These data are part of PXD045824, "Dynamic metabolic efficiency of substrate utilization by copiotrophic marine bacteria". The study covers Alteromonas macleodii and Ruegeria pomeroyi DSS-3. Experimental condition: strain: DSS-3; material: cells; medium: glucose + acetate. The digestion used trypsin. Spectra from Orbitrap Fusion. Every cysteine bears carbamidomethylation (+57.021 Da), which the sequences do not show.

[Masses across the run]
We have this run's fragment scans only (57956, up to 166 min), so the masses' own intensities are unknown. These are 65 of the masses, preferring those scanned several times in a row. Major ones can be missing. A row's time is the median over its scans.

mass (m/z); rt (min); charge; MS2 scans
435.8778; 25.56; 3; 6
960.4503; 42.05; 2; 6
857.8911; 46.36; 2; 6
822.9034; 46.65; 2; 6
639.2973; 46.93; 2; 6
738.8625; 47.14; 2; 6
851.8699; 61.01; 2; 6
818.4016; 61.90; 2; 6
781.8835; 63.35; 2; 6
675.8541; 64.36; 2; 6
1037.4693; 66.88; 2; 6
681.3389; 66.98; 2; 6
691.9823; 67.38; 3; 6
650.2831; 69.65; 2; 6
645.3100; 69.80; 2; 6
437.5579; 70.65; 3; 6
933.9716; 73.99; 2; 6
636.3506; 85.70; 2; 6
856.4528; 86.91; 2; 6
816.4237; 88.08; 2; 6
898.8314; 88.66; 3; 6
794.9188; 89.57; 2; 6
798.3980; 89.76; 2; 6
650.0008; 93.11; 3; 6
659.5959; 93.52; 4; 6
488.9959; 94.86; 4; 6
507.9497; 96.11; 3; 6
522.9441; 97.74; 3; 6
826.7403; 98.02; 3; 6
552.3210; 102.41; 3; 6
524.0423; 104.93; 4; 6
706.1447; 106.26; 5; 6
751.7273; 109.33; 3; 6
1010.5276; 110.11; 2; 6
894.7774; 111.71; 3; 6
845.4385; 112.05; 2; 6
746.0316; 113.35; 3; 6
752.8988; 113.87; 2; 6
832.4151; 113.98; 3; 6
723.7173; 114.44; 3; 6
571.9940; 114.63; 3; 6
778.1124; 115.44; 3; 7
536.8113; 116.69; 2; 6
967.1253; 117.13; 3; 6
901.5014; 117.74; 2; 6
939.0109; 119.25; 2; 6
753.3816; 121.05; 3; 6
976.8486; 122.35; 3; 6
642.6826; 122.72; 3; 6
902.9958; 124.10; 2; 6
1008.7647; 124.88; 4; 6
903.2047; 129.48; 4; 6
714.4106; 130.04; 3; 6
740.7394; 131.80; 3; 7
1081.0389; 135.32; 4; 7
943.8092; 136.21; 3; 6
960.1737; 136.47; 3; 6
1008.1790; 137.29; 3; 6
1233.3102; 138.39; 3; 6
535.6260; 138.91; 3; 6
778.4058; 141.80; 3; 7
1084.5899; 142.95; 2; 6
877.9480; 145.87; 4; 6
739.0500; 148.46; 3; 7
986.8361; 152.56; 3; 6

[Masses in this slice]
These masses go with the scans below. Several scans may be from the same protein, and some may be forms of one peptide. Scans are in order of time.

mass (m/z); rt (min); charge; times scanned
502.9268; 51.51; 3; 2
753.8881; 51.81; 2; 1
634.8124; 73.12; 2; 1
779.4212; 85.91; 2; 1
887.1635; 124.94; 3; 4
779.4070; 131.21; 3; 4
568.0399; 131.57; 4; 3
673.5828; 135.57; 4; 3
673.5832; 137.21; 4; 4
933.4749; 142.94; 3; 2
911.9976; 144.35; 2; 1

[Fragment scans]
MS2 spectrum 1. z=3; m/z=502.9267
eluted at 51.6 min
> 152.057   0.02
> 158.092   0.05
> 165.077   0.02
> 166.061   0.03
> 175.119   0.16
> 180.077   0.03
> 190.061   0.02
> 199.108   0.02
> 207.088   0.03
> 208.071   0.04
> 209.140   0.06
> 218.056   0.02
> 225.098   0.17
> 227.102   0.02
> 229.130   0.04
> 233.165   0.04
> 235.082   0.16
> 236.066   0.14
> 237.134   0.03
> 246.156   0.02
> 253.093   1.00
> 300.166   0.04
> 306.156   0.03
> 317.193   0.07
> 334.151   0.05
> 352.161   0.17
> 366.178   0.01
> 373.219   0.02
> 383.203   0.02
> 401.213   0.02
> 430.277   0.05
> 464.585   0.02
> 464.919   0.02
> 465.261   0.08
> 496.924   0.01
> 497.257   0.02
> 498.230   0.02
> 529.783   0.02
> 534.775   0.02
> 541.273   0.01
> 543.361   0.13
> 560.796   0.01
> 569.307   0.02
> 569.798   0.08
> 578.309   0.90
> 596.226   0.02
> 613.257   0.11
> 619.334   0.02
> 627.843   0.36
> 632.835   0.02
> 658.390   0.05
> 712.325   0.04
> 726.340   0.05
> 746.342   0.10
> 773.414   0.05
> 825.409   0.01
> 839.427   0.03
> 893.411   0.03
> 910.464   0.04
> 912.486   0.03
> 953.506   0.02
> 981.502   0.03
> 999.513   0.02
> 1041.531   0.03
Proposed peptide: DHVPERDDLIAAR, probability 0.99
Explained peaks: 158.092 y1-NH3, 175.119 y1, 199.108 int. PE-CO, 209.140 int. HV-CO, 225.098 a2, 227.102 int. PE, 229.130 y2-NH3, 235.082 b2-H2O, 237.134 int. HV, 246.156 y2, 253.093 b2, 300.166 y3-NH3, 317.193 y3, 334.151 b3-H2O, 352.161 b3, 383.203 int. PER, 430.277 y4, 464.585 y12 3+, 464.919 y12 3+ M+1, 465.261 y8 2+, 496.924 parent-H2O 3+, 497.257 parent-H2O 3+ M+1, 498.230 int. PERD, 529.783 y9 2+, 543.361 y5, 569.307 y10-H2O 2+, 569.798 y10-NH3 2+, 578.309 y10 2+, 613.257 int. PERDD, 619.334 y11-NH3 2+, 627.843 y11 2+, 658.390 y6, 726.340 int. PERDDL, 773.414 y7, 912.486 y8-NH3, 1041.531 y9-NH3

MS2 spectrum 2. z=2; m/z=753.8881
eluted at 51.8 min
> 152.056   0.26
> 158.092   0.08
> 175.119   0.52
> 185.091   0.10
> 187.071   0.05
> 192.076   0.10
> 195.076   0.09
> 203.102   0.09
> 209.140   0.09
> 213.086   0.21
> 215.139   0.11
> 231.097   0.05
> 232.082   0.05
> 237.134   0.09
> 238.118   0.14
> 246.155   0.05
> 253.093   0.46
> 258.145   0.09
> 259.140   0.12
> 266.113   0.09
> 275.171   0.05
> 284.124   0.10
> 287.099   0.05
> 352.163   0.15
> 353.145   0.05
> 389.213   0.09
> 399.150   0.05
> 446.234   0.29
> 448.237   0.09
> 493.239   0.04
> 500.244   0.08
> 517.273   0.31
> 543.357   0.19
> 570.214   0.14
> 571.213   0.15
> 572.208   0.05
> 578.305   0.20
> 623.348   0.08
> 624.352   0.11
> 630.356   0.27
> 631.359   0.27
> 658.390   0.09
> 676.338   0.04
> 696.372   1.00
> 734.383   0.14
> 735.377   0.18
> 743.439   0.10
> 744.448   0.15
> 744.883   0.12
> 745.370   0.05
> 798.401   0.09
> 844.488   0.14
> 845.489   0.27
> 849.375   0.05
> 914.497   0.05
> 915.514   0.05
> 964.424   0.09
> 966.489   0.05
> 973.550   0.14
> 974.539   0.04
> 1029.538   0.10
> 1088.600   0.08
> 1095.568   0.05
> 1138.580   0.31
The same neutral mass as scan 1, at another charge and at about the same time. Shared peaks include scan 1's b2, b3, y1, y2, y5, y6 and y10 2+.
Proposed peptide: DHVPERDDLIAAR, probability 0.99
Explained peaks: 158.092 y1-NH3, 175.119 y1, 246.155 y2, 253.093 b2, 352.163 b3, 500.244 int. RDDL, 543.357 y5, 578.305 y10 2+, 658.390 y6, 696.372 y12 2+, 744.883 parent-H2O 2+, 745.370 parent-NH3 2+, 849.375 b7, 964.424 b8, 1138.580 y10-NH3

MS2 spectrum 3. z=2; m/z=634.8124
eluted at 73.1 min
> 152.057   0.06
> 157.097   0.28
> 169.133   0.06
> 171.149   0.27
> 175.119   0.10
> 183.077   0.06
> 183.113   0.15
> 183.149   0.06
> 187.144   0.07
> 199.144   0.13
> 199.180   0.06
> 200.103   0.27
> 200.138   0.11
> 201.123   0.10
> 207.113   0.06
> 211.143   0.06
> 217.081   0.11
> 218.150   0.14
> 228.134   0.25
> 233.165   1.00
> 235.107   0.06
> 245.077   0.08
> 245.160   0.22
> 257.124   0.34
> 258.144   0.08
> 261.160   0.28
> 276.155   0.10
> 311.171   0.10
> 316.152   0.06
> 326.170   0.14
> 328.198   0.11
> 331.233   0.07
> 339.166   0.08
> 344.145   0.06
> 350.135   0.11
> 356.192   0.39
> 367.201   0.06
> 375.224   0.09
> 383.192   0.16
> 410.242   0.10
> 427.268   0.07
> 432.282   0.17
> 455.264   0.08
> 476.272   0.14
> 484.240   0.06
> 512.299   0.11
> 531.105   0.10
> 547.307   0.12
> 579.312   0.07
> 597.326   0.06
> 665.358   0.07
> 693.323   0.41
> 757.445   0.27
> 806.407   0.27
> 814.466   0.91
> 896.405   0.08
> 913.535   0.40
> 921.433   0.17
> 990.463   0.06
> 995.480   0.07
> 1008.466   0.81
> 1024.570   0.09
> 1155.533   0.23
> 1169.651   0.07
Proposed peptide: IFSDLGCTVEK, probability 0.99
Explained peaks: 233.165 a2, 258.144 y2-H2O, 261.160 b2, 276.155 y2, 316.152 int. SDL, 350.135 int. FSD, 375.224 y3, 476.272 y4, 693.323 y6, 806.407 y7, 921.433 y8, 990.463 y9-H2O, 1008.466 y9, 1155.533 y10
Likely co-fragmented peptide: VGAQVGPLDTIAK/2 at m/z 634.86, with 157.097 b2, 218.150 y2, 228.134 b3, 331.233 y3, 356.192 b4, 432.282 y4, 455.264 b5, 547.307 y5, 757.445 y7, 814.466 y8, 913.535 y9, 1169.651 y12

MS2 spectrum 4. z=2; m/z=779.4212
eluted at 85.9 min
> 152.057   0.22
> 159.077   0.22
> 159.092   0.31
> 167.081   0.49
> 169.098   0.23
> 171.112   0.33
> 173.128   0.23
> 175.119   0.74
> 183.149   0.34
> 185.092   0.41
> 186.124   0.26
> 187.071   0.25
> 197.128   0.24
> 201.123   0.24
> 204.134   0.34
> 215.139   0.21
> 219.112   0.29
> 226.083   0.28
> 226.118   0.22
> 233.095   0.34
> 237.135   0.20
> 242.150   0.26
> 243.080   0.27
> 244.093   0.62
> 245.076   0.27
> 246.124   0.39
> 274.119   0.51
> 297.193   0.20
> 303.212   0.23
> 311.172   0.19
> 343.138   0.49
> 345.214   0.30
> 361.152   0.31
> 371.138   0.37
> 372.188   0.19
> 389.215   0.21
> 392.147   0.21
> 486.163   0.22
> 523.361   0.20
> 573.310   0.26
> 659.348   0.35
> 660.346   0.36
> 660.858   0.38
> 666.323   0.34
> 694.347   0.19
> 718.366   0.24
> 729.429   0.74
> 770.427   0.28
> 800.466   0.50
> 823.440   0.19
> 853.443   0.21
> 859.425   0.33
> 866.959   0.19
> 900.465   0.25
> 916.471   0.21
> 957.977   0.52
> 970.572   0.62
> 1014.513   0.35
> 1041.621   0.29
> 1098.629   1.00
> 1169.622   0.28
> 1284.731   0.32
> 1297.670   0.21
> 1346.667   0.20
Proposed peptide: SWSVGAGLAPLSEKR, probability 0.99
Explained peaks: 159.092 Imm-W, 175.119 y1, 242.150 int. AGL, 246.124 a2, 274.119 b2, 303.212 y2, 343.138 b3-H2O, 361.152 b3, 729.429 y6, 770.427 parent-H2O 2+, 800.466 y7, 970.572 y9, 1041.621 y10, 1098.629 y11, 1284.731 y13

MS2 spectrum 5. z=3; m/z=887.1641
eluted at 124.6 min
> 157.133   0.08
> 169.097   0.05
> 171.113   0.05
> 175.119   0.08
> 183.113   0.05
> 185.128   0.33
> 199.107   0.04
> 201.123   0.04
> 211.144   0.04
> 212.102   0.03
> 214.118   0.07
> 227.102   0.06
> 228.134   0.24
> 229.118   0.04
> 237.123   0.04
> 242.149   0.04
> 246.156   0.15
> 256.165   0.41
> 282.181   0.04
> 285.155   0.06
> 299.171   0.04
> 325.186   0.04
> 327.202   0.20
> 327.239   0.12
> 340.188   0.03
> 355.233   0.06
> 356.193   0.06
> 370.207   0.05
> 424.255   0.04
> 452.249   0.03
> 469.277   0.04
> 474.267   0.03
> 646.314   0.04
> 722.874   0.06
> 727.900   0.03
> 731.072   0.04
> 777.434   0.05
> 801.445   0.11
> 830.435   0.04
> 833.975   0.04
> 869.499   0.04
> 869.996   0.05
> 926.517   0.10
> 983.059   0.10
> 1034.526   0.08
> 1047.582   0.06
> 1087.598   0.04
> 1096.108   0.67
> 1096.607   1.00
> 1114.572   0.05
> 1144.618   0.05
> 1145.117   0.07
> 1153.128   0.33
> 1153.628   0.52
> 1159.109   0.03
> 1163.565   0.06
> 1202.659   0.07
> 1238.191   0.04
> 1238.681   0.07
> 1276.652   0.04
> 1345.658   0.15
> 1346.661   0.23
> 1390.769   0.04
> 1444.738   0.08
Proposed peptide: IAAVNPELNAIVALRPTDELLAEAR, probability 0.99
Explained peaks: 157.133 a2, 171.113 int. AV, 175.119 y1, 185.128 b2, 199.107 int. PT, 212.102 int. NP, 214.118 int. VN, 227.102 int. PE, 228.134 int. LN, 242.149 int. AAV, 246.156 y2, 256.165 b3, 285.155 int. AVN, 299.171 int. LNA, 327.239 a4, 340.188 int. PEL, 355.233 b4, 356.193 int. AAVN, 452.249 b5-NH3, 469.277 b5, 727.900 y13 2+, 777.434 y14 2+, 801.445 y7, 833.975 y15 2+, 869.499 y16 2+, 869.996 y16 2+ M+1, 926.517 y17 2+, 983.059 y18 2+, 1047.582 y19 2+, 1087.598 y20-NH3 2+, 1096.108 y20 2+, 1096.607 y20 2+ M+1, 1114.572 y10, 1144.618 y21-NH3 2+, 1145.117 y21-NH3 2+ M+1, 1153.128 y21 2+, 1153.628 y21 2+ M+1, 1202.659 y22 2+, 1238.191 y23 2+

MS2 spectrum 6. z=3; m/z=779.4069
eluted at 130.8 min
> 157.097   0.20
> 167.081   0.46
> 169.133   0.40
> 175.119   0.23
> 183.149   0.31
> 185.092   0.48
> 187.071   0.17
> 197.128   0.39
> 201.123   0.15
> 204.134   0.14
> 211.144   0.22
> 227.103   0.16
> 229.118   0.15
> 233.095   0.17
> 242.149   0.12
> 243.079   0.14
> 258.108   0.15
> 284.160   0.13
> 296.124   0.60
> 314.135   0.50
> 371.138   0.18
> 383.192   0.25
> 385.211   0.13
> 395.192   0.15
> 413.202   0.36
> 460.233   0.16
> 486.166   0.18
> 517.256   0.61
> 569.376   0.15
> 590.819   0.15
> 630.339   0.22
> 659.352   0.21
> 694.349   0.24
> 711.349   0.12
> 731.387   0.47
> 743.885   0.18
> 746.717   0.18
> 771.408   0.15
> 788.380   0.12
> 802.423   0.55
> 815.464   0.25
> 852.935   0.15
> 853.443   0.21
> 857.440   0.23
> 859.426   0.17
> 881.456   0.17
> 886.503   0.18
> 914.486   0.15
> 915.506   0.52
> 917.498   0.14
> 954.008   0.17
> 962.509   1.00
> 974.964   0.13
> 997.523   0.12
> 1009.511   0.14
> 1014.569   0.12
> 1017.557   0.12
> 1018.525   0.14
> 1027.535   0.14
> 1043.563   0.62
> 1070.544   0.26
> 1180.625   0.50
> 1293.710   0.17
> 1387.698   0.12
Proposed peptide: VPSEPLGDTFLHQLATLGPMGR, probability 0.99
Explained peaks: 157.097 int. PS-CO, 167.081 int. PS-H2O, 169.133 a2, 175.119 y1, 183.149 int. PL-CO, 185.092 int. PS, 197.128 b2, 211.144 int. PL, 227.103 int. EP, 242.149 int. QL, 284.160 b3, 296.124 int. PSE-H2O, 314.135 int. PSE, 383.192 int. PLGD, 385.211 a4, 395.192 b4-H2O, 413.202 b4, 460.233 y4, 517.256 y5, 590.819 y11 2+, 630.339 y6, 711.349 b13 2+, 731.387 y7, 802.423 y8, 857.440 y16 2+, 915.506 y9, 962.509 y18 2+, 1018.525 y19-NH3 2+, 1043.563 y10, 1070.544 y20 2+, 1180.625 y11, 1293.710 y12

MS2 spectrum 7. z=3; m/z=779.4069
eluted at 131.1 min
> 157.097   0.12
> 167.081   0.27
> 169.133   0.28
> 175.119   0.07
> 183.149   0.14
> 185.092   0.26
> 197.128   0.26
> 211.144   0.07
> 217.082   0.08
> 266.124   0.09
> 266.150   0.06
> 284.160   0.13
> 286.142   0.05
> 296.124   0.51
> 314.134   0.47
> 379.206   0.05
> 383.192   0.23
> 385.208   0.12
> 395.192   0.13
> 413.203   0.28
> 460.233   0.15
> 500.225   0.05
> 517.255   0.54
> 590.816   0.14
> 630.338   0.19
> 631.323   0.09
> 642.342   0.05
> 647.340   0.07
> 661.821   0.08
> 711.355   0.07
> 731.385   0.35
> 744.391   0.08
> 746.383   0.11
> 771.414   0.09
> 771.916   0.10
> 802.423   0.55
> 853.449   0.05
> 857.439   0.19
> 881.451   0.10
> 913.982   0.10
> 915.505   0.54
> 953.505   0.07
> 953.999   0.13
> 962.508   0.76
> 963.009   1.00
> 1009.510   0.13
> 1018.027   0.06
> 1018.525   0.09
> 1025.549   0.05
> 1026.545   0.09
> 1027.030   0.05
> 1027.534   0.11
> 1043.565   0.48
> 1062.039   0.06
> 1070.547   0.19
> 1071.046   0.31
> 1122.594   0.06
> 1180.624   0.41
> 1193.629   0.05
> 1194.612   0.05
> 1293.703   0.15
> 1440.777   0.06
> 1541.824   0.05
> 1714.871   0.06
The same precursor as scan 6 and at about the same time. Shared peaks include that scan's y9, y10, y11, y11 2+, y12, y16 2+, y18 2+ and y20 2+.
Proposed peptide: VPSEPLGDTFLHQLATLGPMGR, probability 0.99
Explained peaks: 157.097 int. PS-CO, 167.081 int. PS-H2O, 169.133 a2, 175.119 y1, 183.149 int. PL-CO, 185.092 int. PS, 197.128 b2, 211.144 int. PL, 217.082 int. SE, 266.124 int. HQ, 266.150 b3-H2O, 284.160 b3, 296.124 int. PSE-H2O, 314.134 int. PSE, 379.206 int. LHQ, 383.192 int. PLGD, 385.208 a4, 395.192 b4-H2O, 413.203 b4, 460.233 y4, 500.225 y5-NH3, 517.255 y5, 590.816 y11 2+, 630.338 y6, 711.355 b13 2+, 731.385 y7, 746.383 y21 3+, 771.414 y14 2+, 771.916 y14 2+ M+1, 802.423 y8, 857.439 y16 2+, 913.982 y17 2+, 915.505 y9, 953.505 y18-H2O 2+, 953.999 y18-NH3 2+, 962.508 y18 2+, 963.009 y18 2+ M+1, 1018.027 y19-H2O 2+, 1018.525 y19-NH3 2+, 1025.549 y10-H2O, 1026.545 y10-NH3, 1027.030 y19 2+, 1027.534 y19 2+ M+1, 1043.565 y10, 1062.039 y20-NH3 2+, 1070.547 y20 2+, 1071.046 y20 2+ M+1, 1180.624 y11, 1293.703 y12, 1440.777 y13, 1541.824 y14

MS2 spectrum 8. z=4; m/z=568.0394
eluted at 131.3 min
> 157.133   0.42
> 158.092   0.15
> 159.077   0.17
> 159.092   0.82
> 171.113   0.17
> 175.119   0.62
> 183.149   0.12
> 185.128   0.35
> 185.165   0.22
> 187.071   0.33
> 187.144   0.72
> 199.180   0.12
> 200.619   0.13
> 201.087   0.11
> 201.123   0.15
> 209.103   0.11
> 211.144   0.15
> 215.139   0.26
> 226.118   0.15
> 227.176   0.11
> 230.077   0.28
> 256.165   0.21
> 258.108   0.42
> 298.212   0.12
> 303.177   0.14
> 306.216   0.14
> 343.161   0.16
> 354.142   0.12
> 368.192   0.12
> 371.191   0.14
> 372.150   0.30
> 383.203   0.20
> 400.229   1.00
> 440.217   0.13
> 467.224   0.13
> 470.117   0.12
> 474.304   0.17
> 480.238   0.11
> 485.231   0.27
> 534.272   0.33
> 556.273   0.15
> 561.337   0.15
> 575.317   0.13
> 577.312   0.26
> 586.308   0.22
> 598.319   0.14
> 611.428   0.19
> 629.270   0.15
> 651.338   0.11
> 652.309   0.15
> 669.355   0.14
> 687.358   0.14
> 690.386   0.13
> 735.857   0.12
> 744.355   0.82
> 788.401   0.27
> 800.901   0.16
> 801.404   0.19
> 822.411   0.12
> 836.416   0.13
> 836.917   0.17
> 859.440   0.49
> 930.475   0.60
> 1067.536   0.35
Proposed peptide: GGDAALLALGEAYHAATTWPQR, probability 0.99
Explained peaks: 157.133 int. AL-CO, 158.092 y1-NH3, 159.077 int. DA-CO, 159.092 Imm-W, 171.113 int. LG, 175.119 y1, 185.128 int. AL, 187.071 int. DA, 199.180 int. LL-CO, 200.619 y3 2+, 201.087 int. EA, 209.103 int. HA, 226.118 int. PQ, 227.176 int. LL, 230.077 b3, 256.165 int. AAL, 258.108 int. DAA, 298.212 int. ALL, 303.177 y2, 354.142 b5-H2O, 371.191 int. DAAL, 372.150 b5, 383.203 y3-NH3, 400.229 y3, 467.224 b6-H2O, 485.231 b6, 534.272 y9 2+, 586.308 y4, 598.319 b7, 651.338 b8-H2O, 669.355 b8, 687.358 y5, 744.355 y13 2+, 788.401 y6, 800.901 y14 2+, 801.404 y14 2+ M+1, 836.416 y15 2+, 836.917 y15 2+ M+1, 859.440 y7, 930.475 y8, 1067.536 y9

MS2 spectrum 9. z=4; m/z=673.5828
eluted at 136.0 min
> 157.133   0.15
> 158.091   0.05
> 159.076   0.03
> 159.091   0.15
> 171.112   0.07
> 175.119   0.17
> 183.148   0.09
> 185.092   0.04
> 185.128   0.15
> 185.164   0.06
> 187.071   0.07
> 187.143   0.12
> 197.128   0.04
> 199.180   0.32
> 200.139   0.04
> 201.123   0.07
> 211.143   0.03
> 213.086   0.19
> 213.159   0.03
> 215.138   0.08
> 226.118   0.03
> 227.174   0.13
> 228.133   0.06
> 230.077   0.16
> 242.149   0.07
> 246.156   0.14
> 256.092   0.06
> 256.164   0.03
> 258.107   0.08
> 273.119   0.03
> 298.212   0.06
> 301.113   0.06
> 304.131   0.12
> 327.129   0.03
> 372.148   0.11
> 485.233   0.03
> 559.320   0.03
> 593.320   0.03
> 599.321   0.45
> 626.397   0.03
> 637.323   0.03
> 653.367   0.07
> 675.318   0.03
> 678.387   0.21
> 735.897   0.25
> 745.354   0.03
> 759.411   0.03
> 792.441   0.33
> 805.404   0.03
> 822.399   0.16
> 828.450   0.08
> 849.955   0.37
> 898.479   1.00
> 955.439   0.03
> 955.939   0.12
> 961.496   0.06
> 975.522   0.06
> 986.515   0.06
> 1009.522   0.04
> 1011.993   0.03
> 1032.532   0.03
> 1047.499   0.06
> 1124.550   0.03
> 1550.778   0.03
Compared with scan 8, this peptide measures about 422.17 Da heavier. The peaks in common include that scan's b3, b5 and b6. Moved by the same mass, divided by the ion's charge: scan 8's y3 to 822.399 (y7 here), y9 2+ to 745.354 (y13 2+ here), y13 2+ to 955.439 (y17 2+ here), y15 2+ to 1047.499 (y19 2+ here).
Proposed peptide: GGDAALLALGEAYHAATTWPQRHPGM, probability 0.90
Explained peaks: 159.091 Imm-W, 230.077 b3, 273.119 a4, 301.113 b4, 304.131 y3, 372.148 b5, 485.233 b6, 745.354 y13 2+, 822.399 y7, 955.439 y17 2+, 1047.499 y19 2+

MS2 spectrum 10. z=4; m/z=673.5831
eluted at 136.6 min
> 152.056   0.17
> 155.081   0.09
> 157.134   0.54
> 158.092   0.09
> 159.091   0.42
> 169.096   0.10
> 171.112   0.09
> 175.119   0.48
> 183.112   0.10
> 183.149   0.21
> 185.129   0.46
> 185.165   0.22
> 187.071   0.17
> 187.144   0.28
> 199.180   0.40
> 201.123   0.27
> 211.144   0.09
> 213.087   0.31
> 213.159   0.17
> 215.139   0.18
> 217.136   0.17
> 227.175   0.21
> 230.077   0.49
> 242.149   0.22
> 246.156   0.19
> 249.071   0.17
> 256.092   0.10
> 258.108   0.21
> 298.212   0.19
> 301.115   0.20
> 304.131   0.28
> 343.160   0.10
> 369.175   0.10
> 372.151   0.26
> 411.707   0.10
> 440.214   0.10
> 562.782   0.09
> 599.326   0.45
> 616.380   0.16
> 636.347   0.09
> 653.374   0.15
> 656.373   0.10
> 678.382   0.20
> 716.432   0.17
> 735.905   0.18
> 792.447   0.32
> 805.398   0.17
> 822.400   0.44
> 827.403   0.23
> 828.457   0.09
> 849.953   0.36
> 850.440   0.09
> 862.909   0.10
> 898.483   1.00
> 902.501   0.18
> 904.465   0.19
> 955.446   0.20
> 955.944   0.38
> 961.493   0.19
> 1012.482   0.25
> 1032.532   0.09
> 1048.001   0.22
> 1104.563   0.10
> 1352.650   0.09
Same precursor as scan 9. Recurring here: scan 9's b3, b4, b5, y3, y7 and y17 2+.
Proposed peptide: GGDAALLALGEAYHAATTWPQRHPGM, probability 0.90
Explained peaks: 159.091 Imm-W, 230.077 b3, 301.115 b4, 304.131 y3, 372.151 b5, 411.707 y7 2+, 822.400 y7, 955.446 y17 2+, 955.944 y17 2+ M+1, 1048.001 b21 2+, 1352.650 y12

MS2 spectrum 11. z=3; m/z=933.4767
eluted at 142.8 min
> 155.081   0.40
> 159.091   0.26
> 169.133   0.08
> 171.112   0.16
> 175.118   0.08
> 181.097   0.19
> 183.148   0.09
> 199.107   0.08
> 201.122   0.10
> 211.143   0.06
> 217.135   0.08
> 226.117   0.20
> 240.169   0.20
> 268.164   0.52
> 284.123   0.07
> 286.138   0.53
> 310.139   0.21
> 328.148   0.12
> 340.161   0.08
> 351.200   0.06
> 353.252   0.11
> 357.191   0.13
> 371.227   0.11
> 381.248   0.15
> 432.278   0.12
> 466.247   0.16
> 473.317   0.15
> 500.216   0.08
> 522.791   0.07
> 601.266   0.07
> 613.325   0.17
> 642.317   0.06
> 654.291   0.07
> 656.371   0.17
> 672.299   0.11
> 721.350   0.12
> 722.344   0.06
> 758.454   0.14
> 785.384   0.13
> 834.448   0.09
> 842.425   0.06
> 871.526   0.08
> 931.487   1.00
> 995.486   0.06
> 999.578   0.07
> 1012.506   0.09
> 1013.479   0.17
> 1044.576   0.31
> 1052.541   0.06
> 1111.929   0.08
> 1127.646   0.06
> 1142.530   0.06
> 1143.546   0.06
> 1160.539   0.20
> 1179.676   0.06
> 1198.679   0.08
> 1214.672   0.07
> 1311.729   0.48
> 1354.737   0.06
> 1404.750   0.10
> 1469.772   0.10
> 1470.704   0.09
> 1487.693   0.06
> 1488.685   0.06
Proposed peptide: LGWLGDWGGAFPTEPGILPLCETALK, probability 0.90
Explained peaks: 155.081 int. PG, 159.091 Imm-W, 171.112 b2, 181.097 int. PT-H2O, 183.148 int. LP-CO, 199.107 int. PT, 211.143 int. LP, 268.164 int. PGI, 284.123 int. EPG, 310.139 int. PTE-H2O, 328.148 int. PTE, 357.191 b3, 381.248 int. PGIL, 432.278 y4, 466.247 y8 2+, 500.216 int. PLCE, 522.791 y9 2+, 601.266 int. PLCET, 642.317 b6, 656.371 y12 2+, 672.299 int. PLCETA, 721.350 y6, 834.448 y7, 931.487 y8, 995.486 b10-H2O, 1013.479 b10, 1044.576 y9, 1142.530 b11-H2O, 1160.539 b11, 1214.672 y11, 1311.729 y12, 1487.693 b14, 1488.685 b14 M+1
Likely co-fragmented peptide: VADLPQNSVTSFDLRPAPAQLAEIAQQLGLDGLRK/4 at m/z 933.75, with 286.138 b3, 473.317 y4, 1127.646 y10, 1198.679 y11

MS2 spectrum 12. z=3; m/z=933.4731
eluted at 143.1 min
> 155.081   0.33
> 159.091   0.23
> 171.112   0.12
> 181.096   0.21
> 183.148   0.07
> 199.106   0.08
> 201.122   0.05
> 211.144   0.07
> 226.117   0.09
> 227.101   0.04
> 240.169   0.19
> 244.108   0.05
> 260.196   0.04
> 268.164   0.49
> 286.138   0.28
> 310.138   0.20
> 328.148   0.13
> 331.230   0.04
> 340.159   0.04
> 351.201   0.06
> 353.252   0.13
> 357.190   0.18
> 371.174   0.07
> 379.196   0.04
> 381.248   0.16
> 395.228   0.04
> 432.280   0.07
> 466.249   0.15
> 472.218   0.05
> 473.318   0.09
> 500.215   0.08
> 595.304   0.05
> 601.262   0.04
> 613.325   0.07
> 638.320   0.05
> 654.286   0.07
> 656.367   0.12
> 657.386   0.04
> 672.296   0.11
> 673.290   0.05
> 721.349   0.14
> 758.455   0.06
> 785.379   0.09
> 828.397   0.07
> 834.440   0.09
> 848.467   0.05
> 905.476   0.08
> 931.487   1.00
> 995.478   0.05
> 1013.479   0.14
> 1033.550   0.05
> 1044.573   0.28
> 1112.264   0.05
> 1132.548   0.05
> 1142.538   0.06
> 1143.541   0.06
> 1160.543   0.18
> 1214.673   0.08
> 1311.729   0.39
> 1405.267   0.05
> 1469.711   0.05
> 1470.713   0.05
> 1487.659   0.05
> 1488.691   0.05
The same precursor as scan 11 and at about the same time. The peaks in common include scan 11's y6, y7, y8, y8 2+, y9, y11, y12 and y12 2+.
Proposed peptide: LGWLGDWGGAFPTEPGILPLCETALK, probability 0.90
Explained peaks: 155.081 int. PG, 159.091 Imm-W, 171.112 b2, 181.096 int. PT-H2O, 183.148 int. LP-CO, 199.106 int. PT, 211.144 int. LP, 227.101 int. EP, 244.108 int. GW, 260.196 y2, 268.164 int. PGI, 286.138 int. LGD, 310.138 int. PTE-H2O, 328.148 int. PTE, 331.230 y3, 357.190 b3, 371.174 int. PLC, 381.248 int. PGIL, 432.280 y4, 466.249 y8 2+, 472.218 int. WLGD, 500.215 int. PLCE, 595.304 int. PTEPGI, 601.262 int. PLCET, 656.367 y12 2+, 672.296 int. PLCETA, 721.349 y6, 828.397 b7, 834.440 y7, 931.487 y8, 995.478 b10-H2O, 1013.479 b10, 1044.573 y9, 1132.548 a11, 1142.538 b11-H2O, 1143.541 b11-H2O M+1, 1160.543 b11, 1214.673 y11, 1311.729 y12

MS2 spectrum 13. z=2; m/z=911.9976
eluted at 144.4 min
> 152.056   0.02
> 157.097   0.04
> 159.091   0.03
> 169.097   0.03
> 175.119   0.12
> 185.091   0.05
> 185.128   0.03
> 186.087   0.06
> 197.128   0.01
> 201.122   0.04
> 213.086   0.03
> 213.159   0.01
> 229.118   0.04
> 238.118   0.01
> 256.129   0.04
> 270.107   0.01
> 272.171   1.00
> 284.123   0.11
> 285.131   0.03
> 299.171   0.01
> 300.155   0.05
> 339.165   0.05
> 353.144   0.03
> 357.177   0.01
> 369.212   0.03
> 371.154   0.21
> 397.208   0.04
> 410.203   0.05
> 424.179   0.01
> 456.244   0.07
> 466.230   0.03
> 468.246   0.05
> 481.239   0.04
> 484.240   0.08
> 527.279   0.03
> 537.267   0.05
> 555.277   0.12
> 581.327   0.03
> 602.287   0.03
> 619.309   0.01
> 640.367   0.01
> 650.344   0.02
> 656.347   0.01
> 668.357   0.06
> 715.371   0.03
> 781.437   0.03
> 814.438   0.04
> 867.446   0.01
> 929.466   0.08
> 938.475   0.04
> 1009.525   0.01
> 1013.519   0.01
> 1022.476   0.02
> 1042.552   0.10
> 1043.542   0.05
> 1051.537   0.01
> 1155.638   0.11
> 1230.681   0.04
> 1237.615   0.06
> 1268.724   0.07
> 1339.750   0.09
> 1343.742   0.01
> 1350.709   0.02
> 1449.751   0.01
Proposed peptide: SPADIAILLDVISGADPR, probability 0.99
Explained peaks: 157.097 a2, 169.097 int. PA, 175.119 y1, 185.091 b2, 185.128 int. IA, 201.122 int. IS, 213.086 int. DP, 213.159 int. VI, 229.118 int. DI, 238.118 b3-H2O, 256.129 b3, 272.171 y2, 284.123 int. PAD, 300.155 int. ADI, 353.144 b4-H2O, 371.154 b4, 397.208 int. PADI, 456.244 a5, 466.230 b5-H2O, 468.246 int. PADIA, 484.240 b5, 527.279 a6, 537.267 b6-H2O, 555.277 b6, 581.327 int. PADIAI, 602.287 y6, 640.367 a7, 650.344 b7-H2O, 668.357 b7, 715.371 y7, 781.437 b8, 814.438 y8, 929.466 y9, 1042.552 y10, 1155.638 y11, 1268.724 y12, 1339.750 y13

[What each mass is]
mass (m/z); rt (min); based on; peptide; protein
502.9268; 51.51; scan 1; DHVPERDDLIAAR; Amidase family protein (Q5LQB0)
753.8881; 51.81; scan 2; DHVPERDDLIAAR; Amidase family protein (Q5LQB0)
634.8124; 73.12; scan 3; IFSDLGCTVEK; Amidase family protein (Q5LQB0)
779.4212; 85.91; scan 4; SWSVGAGLAPLSEKR; Amidase family protein (Q5LQB0)
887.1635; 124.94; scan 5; IAAVNPELNAIVALRPTDELLAEAR; Amidase family protein (Q5LQB0)
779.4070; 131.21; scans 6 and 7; VPSEPLGDTFLHQLATLGPMGR; Amidase family protein (Q5LQB0)
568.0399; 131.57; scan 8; GGDAALLALGEAYHAATTWPQR; Amidase family protein (Q5LQB0)
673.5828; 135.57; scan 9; GGDAALLALGEAYHAATTWPQRHPGM; Amidase family protein (Q5LQB0)
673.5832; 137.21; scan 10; GGDAALLALGEAYHAATTWPQRHPGM; Amidase family protein (Q5LQB0)
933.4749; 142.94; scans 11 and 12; LGWLGDWGGAFPTEPGILPLCETALK; Amidase family protein (Q5LQB0)
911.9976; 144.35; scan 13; SPADIAILLDVISGADPR; Amidase family protein (Q5LQB0)

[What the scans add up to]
- Scans 1, 2, 3, 4, 5, 6, 7, 8, 9, 10, 11, 12 and 13: 9 peptides of Amidase family protein (SPO2583, Q5LQB0). These scans cover residues 33-57, 97-109, 197-236, 259-295, 314-328 and 442-467 of its 467 residues.